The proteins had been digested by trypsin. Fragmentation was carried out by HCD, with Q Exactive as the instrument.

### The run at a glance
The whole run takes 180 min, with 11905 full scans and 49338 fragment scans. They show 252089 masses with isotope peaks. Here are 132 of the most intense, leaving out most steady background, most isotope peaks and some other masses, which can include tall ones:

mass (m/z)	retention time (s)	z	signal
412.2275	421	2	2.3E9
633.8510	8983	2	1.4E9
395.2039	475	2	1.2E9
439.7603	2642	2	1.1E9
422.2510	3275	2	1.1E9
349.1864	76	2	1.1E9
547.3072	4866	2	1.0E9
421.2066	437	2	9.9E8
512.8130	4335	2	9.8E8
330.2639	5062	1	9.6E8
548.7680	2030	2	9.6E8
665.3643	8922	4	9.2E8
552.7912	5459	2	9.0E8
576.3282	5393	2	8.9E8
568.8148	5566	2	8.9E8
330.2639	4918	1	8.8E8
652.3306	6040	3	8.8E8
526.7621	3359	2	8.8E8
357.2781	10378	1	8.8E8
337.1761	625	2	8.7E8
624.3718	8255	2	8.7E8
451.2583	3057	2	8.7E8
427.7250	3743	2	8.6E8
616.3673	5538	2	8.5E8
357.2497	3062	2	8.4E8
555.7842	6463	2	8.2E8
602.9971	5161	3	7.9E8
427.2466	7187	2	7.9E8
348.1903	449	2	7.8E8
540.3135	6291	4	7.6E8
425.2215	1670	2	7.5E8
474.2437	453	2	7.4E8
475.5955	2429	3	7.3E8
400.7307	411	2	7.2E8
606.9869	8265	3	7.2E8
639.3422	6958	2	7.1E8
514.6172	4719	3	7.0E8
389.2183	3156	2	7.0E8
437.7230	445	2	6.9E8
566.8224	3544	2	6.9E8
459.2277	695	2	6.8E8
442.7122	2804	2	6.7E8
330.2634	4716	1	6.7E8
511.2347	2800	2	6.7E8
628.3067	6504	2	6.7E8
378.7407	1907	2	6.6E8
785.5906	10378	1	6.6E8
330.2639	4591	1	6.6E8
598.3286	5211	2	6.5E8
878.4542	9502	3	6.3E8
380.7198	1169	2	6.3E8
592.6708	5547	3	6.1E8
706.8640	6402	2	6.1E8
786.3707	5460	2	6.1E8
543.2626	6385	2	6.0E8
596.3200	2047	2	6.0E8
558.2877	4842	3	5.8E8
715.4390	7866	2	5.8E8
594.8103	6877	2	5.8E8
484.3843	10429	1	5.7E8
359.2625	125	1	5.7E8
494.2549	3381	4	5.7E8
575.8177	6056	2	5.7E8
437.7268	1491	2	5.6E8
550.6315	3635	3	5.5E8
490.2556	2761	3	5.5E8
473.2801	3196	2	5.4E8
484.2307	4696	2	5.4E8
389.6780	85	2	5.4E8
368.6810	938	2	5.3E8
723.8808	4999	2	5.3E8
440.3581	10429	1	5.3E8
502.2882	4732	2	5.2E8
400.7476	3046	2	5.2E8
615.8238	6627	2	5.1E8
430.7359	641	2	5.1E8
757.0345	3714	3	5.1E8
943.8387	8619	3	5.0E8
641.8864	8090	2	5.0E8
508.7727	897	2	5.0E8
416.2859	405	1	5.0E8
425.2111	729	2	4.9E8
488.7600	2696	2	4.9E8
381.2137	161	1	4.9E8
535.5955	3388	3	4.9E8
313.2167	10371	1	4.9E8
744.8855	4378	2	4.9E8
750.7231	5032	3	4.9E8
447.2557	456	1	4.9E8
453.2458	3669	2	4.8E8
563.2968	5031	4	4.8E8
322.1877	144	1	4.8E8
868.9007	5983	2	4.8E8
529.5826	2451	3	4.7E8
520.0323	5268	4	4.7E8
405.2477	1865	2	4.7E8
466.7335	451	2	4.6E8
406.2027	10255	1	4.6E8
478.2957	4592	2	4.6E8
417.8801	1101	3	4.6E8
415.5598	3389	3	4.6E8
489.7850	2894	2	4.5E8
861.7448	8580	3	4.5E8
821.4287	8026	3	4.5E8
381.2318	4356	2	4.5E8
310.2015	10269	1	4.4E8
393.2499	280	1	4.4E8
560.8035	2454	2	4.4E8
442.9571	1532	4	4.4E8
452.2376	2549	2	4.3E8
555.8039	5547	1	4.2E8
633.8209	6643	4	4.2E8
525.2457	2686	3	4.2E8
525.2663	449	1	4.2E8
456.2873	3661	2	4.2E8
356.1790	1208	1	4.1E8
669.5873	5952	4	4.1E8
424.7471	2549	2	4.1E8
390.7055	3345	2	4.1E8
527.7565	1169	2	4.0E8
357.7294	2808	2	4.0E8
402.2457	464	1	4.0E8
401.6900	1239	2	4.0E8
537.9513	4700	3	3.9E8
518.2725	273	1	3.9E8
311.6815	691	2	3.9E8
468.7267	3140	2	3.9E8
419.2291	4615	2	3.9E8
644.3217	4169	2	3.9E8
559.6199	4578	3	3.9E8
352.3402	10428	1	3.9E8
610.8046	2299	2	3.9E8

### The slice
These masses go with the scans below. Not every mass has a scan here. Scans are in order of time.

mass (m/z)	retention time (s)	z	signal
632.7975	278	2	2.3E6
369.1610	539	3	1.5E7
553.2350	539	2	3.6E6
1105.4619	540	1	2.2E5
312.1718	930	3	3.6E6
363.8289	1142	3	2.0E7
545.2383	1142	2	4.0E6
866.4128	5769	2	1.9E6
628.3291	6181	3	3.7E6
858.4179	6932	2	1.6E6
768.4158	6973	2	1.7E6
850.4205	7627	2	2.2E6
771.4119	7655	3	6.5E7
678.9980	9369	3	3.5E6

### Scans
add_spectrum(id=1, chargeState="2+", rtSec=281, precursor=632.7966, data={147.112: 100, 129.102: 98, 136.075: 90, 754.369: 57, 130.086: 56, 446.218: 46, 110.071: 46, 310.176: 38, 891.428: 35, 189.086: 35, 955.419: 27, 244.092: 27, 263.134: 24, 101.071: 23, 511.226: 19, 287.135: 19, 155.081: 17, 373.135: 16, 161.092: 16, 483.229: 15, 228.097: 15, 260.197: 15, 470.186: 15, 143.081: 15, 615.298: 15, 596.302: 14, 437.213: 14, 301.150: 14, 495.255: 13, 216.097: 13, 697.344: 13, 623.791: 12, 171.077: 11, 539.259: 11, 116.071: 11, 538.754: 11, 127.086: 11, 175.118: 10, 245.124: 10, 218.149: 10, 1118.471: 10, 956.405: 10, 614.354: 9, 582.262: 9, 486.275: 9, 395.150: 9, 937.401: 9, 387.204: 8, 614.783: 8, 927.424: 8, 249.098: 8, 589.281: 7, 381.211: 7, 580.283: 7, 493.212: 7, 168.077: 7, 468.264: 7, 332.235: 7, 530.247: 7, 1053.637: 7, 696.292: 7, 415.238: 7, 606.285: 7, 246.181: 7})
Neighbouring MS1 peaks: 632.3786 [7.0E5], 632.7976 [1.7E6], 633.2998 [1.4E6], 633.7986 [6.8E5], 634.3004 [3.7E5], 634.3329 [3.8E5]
Ions assigned: no assignments
Best candidate: unassigned

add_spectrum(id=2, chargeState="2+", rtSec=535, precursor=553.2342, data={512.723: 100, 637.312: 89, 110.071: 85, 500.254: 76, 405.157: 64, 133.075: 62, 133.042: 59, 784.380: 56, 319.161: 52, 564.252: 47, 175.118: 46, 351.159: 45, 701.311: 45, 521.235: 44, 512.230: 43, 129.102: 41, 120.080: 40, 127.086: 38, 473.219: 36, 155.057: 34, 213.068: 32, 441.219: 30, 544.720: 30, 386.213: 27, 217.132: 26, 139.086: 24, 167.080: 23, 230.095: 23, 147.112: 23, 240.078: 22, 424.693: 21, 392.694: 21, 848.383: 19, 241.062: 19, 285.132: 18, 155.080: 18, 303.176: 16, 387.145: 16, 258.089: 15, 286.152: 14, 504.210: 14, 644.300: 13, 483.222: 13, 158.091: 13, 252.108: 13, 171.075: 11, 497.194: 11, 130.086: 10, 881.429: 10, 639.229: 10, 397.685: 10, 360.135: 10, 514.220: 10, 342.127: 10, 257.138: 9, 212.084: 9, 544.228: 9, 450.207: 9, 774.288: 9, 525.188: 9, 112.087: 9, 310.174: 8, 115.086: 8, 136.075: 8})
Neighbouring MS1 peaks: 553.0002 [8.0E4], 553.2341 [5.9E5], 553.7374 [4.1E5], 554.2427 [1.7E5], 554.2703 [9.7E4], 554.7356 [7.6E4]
Ions assigned: 637.312 = y5-CH4SO, 110.071 = immonium H, 500.254 = y4-CH4SO, 405.157 = b3, 133.042 = a1, 784.380 = y6-CH4SO, 319.161 = y5-CH4SO^2, 564.252 = y4, 175.118 = y1, 351.159 = y5^2, 701.311 = y5, 521.235 = p-CH4SO^2, 120.080 = immonium F, 473.219 = y7^2, 441.219 = y7-CH4SO^2, 544.720 = p-NH3^2, 386.213 = y3-CH4SO, 230.095 = a2, 240.078 = b2-H2O, 424.693 = y6^2, 392.694 = y6-CH4SO^2, 848.383 = y6, 303.176 = y2, 387.145 = b3-H2O, 258.089 = b2, 286.152 = y2-NH3, 158.091 = y1-NH3, 881.429 = y7-CH4SO, 639.229 = b5-NH3, 544.228 = p-H2O^2, 450.207 = y3, 112.087 = immonium R-NH3
Best candidate: C(+57.02)PFHNM(+15.99)QR
Match probability: 99%

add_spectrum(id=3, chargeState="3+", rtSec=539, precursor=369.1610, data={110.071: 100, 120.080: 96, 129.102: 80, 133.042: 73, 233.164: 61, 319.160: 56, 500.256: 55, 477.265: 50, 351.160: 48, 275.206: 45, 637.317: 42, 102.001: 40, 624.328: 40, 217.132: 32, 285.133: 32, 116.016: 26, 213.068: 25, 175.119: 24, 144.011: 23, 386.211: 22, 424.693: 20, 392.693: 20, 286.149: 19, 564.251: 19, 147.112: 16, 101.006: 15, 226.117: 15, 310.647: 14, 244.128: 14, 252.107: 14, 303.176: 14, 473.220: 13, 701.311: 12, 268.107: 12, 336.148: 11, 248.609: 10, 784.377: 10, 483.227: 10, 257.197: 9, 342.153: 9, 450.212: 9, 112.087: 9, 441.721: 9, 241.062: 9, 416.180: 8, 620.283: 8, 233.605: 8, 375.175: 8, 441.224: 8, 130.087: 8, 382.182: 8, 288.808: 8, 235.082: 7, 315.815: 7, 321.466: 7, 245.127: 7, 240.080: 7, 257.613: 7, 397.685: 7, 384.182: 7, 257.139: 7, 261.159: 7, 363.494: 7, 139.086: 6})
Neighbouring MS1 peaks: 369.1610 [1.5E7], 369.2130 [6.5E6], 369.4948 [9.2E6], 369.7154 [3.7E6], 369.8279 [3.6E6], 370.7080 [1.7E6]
The same neutral mass as scan 2, at another charge and at about the same time. Shared peaks include scan 2's y1, y2, y3, y4, y5, y5^2, y6^2 and y7^2.
Ions assigned: 110.071 = immonium H, 120.080 = immonium F, 133.042 = a1, 319.160 = y5-CH4SO^2, 500.256 = y4-CH4SO, 351.160 = y5^2, 637.317 = y5-CH4SO, 175.119 = y1, 386.211 = y3-CH4SO, 424.693 = y6^2, 392.693 = y6-CH4SO^2, 286.149 = y2-NH3, 564.251 = y4, 303.176 = y2, 473.220 = y7^2, 701.311 = y5, 784.377 = y6-CH4SO, 450.212 = y3, 112.087 = immonium R-NH3, 416.180 = y6-NH3^2, 441.224 = y7-CH4SO^2, 315.815 = y7^3, 240.080 = b2-H2O
Best candidate: C(+57.02)PFHNM(+15.99)QR
Match probability: 99%

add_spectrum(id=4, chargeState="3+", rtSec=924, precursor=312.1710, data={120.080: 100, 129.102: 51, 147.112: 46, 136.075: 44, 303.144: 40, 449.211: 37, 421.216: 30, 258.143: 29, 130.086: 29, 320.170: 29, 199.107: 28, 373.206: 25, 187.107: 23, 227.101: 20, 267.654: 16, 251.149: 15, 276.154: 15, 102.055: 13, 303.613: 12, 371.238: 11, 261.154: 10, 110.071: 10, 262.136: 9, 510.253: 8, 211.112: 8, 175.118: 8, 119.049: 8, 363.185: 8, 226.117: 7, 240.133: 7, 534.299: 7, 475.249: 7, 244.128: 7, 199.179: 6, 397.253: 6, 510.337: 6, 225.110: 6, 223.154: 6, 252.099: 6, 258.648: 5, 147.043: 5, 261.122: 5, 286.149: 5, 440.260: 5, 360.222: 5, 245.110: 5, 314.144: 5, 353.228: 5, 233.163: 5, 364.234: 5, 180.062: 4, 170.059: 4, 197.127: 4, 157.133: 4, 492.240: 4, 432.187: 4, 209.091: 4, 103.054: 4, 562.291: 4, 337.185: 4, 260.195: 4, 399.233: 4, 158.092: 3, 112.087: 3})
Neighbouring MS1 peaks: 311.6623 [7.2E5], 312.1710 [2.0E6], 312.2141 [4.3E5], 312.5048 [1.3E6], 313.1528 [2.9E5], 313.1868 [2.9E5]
Ions assigned: 129.102 = y1-H2O, 147.112 = y1, 136.075 = immonium Y, 303.144 = b2-NH3, 449.211 = b3, 421.216 = a3, 258.143 = y2-H2O, 130.086 = y1-NH3, 320.170 = b2, 199.107 = internal PE-CO, 373.206 = y3, 187.107 = y3^2, 227.101 = internal PE, 276.154 = y2, 102.055 = immonium E, 534.299 = a4, 225.110 = b3^2, 286.149 = internal RE, 432.187 = b3-NH3, 209.091 = internal PE-H2O, 562.291 = b4, 399.233 = internal REL, 112.087 = immonium R-NH3
Best candidate: YRELPEK
Match probability: 95%

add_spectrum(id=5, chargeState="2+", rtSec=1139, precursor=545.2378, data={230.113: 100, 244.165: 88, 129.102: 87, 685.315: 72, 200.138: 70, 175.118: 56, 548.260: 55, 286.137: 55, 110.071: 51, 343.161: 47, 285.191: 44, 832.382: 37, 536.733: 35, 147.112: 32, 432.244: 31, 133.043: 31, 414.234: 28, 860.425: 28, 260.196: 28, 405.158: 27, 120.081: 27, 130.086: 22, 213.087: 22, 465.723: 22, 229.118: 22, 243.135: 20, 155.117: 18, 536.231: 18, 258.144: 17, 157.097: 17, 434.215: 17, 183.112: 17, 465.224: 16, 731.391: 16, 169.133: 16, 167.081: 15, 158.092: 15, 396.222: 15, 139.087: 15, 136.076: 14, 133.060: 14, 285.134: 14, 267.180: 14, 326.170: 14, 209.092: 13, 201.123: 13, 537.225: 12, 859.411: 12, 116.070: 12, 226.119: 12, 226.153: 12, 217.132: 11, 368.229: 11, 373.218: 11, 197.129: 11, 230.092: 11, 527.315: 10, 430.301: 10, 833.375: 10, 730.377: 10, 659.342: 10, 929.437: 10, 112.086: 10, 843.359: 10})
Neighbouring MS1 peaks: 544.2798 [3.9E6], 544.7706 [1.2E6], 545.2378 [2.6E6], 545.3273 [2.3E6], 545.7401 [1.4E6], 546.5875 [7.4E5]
Against scan 2, the neutral mass is about 15.99 Da lighter. Recurring here: that scan's b3 and y1. Shifted by that mass, divided by the ion's charge: that scan's y3 to 434.215, y4 to 548.260, y5 to 685.315, y5^2 to 343.161, y6 to 832.382.
Ions assigned: 685.315 = y5, 175.118 = y1, 548.260 = y4, 110.071 = immonium H, 343.161 = y5^2, 832.382 = y6, 133.043 = a1, 405.158 = b3, 120.081 = immonium F, 536.231 = p-H2O^2, 434.215 = y3, 465.224 = y7^2, 158.092 = y1-NH3, 230.092 = a2, 929.437 = y7, 112.086 = immonium R-NH3
Best candidate: C(+57.02)PFHNMQR
Match probability: 99%

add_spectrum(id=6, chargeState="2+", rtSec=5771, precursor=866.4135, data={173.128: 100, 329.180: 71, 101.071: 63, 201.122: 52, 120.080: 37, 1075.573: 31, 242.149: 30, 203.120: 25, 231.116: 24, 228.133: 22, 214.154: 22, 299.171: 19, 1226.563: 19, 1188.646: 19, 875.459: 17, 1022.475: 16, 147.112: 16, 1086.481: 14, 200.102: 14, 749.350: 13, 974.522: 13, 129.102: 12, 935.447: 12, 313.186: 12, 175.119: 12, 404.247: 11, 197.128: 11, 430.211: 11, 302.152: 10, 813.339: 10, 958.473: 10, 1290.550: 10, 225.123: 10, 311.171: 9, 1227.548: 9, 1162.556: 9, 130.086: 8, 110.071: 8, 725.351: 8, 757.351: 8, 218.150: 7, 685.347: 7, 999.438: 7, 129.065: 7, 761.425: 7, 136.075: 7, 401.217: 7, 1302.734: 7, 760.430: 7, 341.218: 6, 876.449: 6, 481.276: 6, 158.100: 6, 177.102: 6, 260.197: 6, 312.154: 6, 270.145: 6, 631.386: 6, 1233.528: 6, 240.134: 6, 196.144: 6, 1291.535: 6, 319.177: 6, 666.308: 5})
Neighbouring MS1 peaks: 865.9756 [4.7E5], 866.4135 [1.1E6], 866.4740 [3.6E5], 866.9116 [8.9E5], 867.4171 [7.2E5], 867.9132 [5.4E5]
Ions assigned: 173.128 = a2, 329.180 = b3, 101.071 = immonium Q, 201.122 = b2, 120.080 = immonium F, 299.171 = internal QLG, 1226.563 = y12-CH4SO, 1022.475 = y10-CH4SO, 147.112 = y1, 1086.481 = y10, 749.350 = y7-CH4SO, 129.102 = y1-H2O, 935.447 = y9-CH4SO, 404.247 = y4, 813.339 = y7, 1290.550 = y12, 311.171 = b3-H2O, 130.086 = y1-NH3, 757.351 = y14-H2O^2, 999.438 = y9, 481.276 = b5-H2O, 260.197 = y2, 312.154 = b3-NH3, 1233.528 = y11, 666.308 = y6
Best candidate: SIQLGFSSVM(+15.99)M(+15.99)DGSLK
Match probability: 99%

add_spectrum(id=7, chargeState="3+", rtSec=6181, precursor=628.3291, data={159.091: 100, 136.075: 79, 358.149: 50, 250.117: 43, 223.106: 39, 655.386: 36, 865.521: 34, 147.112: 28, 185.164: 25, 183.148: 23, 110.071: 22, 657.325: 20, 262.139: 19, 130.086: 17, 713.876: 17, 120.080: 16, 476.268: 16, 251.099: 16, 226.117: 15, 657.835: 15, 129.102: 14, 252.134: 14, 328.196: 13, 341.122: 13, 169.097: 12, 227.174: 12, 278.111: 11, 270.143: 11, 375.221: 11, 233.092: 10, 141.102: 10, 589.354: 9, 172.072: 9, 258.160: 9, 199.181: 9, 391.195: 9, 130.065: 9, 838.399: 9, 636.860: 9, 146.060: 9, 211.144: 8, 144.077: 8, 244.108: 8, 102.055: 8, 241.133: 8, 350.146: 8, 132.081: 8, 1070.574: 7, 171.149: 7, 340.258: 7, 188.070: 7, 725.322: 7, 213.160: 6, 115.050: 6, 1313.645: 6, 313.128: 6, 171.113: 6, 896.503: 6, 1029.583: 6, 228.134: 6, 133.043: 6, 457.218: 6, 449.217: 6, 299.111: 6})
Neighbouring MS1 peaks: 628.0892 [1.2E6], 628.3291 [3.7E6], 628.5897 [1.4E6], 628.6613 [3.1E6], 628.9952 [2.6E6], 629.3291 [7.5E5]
Ions assigned: 159.091 = immonium W, 358.149 = b3, 147.112 = y1, 110.071 = immonium H, 657.325 = y13^2, 262.139 = y2, 130.086 = y1-NH3, 713.876 = y14^2, 476.268 = y4, 129.102 = y1-H2O, 341.122 = b3-NH3, 375.221 = y3, 589.354 = y5, 172.072 = b2, 144.077 = a2, 102.055 = immonium E, 1070.574 = y10, 1313.645 = y13, 896.503 = y8, 228.134 = internal LGG, 457.218 = b4
Best candidate: NGWVLGGESSGHILTLDK
Match probability: 99%

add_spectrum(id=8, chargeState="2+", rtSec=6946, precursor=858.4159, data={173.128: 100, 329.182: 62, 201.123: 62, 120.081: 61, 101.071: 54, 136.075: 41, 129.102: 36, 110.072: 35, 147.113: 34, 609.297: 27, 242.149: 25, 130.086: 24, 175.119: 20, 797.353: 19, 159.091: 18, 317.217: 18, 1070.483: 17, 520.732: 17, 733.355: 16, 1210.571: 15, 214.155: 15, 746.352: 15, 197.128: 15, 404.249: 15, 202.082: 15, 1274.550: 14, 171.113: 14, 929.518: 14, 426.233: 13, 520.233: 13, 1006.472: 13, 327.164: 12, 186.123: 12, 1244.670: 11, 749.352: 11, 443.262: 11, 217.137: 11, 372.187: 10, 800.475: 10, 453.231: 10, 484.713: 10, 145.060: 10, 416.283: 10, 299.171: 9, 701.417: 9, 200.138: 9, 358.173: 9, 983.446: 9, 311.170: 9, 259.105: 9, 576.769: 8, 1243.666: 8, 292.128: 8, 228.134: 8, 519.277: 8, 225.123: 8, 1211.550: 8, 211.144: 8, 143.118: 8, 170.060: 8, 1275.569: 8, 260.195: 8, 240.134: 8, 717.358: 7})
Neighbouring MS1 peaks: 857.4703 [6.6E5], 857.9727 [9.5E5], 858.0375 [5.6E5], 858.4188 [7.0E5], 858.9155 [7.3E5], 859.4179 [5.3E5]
Against scan 6, the neutral mass is about 16.00 Da lighter. The peaks in common include that scan's b2, b3, y1, y2 and y4. Shifted by that mass: that scan's y7 to 797.353, y9 to 983.446, y10 to 1070.483.
Ions assigned: 173.128 = a2, 329.182 = b3, 201.123 = b2, 120.081 = immonium F, 101.071 = immonium Q, 129.102 = y1-H2O, 147.113 = y1, 130.086 = y1-NH3, 797.353 = y7, 1070.483 = y10, 733.355 = y7-CH4SO, 1210.571 = y12-CH4SO, 404.249 = y4, 749.352 = y14-H2O^2, 299.171 = internal QLG, 983.446 = y9, 311.170 = b3-H2O, 292.128 = internal GFS, 519.277 = y5, 260.195 = y2
Best candidate: SIQLGFSSVMM(+15.99)DGSLK
Match probability: 50%
Close rivals: SIQLGFSSVM(+15.99)MDGSLK (45%)
The fragments leave the site open.

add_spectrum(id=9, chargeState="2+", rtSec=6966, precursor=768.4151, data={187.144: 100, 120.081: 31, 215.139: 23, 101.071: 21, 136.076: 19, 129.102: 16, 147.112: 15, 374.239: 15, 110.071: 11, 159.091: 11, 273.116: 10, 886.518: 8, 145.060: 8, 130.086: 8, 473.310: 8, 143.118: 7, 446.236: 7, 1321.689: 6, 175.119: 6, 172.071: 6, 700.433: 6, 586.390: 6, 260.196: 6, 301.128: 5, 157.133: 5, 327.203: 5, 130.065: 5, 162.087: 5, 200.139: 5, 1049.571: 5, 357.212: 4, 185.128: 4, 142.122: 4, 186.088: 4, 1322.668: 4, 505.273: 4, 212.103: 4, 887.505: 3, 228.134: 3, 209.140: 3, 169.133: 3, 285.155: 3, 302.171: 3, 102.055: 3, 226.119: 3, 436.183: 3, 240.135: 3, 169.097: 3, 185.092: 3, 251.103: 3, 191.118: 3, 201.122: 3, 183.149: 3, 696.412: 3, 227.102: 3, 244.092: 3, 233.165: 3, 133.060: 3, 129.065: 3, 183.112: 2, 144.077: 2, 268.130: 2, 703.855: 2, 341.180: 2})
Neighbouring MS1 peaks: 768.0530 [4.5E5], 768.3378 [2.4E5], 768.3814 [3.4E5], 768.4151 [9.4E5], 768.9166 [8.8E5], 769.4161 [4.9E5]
Ions assigned: 187.144 = a2, 215.139 = b2, 101.071 = immonium Q, 136.076 = immonium Y, 129.102 = y1-H2O, 147.112 = y1, 374.239 = y3, 159.091 = immonium W, 273.116 = internal SGQ, 886.518 = y7, 145.060 = internal SG, 130.086 = y1-NH3, 473.310 = y4, 1321.689 = y11, 700.433 = y6, 586.390 = y5, 260.196 = y2, 301.128 = internal WN, 327.203 = internal NLV, 200.139 = internal NL-CO, 1049.571 = y8, 357.212 = y3-NH3, 186.088 = internal GQ, 228.134 = internal NL, 302.171 = b3, 436.183 = internal SGQY, 201.122 = internal IS, 183.112 = internal IS-H2O, 341.180 = b4-H2O
Best candidate: TISGQYWNLVNLK
Match probability: 99%

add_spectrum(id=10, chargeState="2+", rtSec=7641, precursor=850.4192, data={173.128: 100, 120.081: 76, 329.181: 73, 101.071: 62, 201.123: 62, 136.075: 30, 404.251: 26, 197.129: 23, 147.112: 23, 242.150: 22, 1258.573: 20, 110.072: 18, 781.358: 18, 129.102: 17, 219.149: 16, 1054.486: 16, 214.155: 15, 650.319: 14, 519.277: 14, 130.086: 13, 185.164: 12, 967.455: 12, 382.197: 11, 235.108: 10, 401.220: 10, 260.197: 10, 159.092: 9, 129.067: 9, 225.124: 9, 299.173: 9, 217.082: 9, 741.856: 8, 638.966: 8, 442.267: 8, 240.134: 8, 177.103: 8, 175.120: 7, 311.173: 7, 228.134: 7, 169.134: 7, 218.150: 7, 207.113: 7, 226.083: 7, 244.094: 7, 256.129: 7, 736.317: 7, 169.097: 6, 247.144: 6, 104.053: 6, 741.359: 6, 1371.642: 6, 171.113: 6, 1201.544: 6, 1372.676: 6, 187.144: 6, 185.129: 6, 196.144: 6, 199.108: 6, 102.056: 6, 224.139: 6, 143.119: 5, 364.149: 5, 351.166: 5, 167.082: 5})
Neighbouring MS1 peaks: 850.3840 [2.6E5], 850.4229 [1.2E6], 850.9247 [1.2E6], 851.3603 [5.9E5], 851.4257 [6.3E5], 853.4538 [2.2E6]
Compared with scan 6, this peptide measures about 31.99 Da lighter. Recurring here: that scan's b2, b3, y1, y2 and y4. Shifted by that mass: scan 6's y7 to 781.358, y9 to 967.455, y10 to 1054.486, y11 to 1201.544, y12 to 1258.573.
Ions assigned: 173.128 = a2, 120.081 = immonium F, 329.181 = b3, 101.071 = immonium Q, 201.123 = b2, 404.251 = y4, 147.112 = y1, 242.150 = internal IQ, 1258.573 = y12, 781.358 = y7, 129.102 = y1-H2O, 1054.486 = y10, 214.155 = internal IQ-CO, 650.319 = y6, 519.277 = y5, 130.086 = y1-NH3, 967.455 = y9, 235.108 = internal FS, 260.197 = y2, 299.173 = internal QLG, 741.856 = y14-NH3^2, 442.267 = b4, 311.173 = b3-H2O, 207.113 = internal FS-CO, 104.053 = immonium M, 741.359 = y14-H2O^2, 1371.642 = y13, 171.113 = internal LG, 1201.544 = y11, 143.119 = internal LG-CO
Best candidate: SIQLGFSSVMMDGSLK
Match probability: 99%

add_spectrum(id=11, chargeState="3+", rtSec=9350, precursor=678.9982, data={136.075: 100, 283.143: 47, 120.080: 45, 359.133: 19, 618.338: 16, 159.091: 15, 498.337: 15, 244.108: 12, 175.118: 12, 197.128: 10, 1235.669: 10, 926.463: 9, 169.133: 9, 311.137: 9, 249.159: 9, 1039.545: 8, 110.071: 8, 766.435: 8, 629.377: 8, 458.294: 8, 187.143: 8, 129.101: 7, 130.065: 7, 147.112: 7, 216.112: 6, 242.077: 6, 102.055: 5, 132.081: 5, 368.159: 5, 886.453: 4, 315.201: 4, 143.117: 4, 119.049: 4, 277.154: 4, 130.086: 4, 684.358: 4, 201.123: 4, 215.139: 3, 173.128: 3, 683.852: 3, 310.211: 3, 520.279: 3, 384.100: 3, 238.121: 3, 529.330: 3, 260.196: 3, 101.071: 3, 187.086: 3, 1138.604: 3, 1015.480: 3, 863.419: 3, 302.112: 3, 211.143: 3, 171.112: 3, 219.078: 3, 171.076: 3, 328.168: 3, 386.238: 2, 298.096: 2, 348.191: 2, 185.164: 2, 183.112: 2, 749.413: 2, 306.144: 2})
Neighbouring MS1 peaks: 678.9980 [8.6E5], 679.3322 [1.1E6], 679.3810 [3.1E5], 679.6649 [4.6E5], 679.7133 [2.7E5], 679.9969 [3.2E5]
Ions assigned: 136.075 = immonium Y, 283.143 = a2, 120.080 = immonium F, 359.133 = internal GWD, 618.338 = y10^2, 159.091 = immonium W, 498.337 = y4, 244.108 = internal GW, 175.118 = y1, 197.128 = internal PV, 1235.669 = y10, 926.463 = y7, 169.133 = internal PV-CO, 311.137 = b2, 1039.545 = y8, 110.071 = immonium H, 766.435 = y6, 629.377 = y5, 216.112 = internal GW-CO, 368.159 = b3, 684.358 = y11^2 13C, 683.852 = y11^2, 310.211 = internal PVL, 520.279 = y8^2, 302.112 = internal WD, 211.143 = internal PL, 328.168 = internal MPV, 298.096 = internal C(+57.02)H, 749.413 = y6-NH3
Best candidate: YFGWDMPVLC(+57.02)HMPLLR
Match probability: 99%

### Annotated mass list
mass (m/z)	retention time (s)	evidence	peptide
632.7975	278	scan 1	no label
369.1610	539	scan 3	C(+57.02)PFHNM(+15.99)QR
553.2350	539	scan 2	C(+57.02)PFHNM(+15.99)QR
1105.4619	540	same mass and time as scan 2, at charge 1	C(+57.02)PFHNM(+15.99)QR
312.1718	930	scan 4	YRELPEK
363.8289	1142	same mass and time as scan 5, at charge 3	C(+57.02)PFHNMQR
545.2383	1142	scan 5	C(+57.02)PFHNMQR
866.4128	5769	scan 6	SIQLGFSSVM(+15.99)M(+15.99)DGSLK
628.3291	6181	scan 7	NGWVLGGESSGHILTLDK
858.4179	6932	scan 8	SIQLGFSSVMM(+15.99)DGSLK (site uncertain)
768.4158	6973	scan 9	TISGQYWNLVNLK
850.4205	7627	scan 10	SIQLGFSSVMMDGSLK
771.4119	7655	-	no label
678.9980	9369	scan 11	YFGWDMPVLC(+57.02)HMPLLR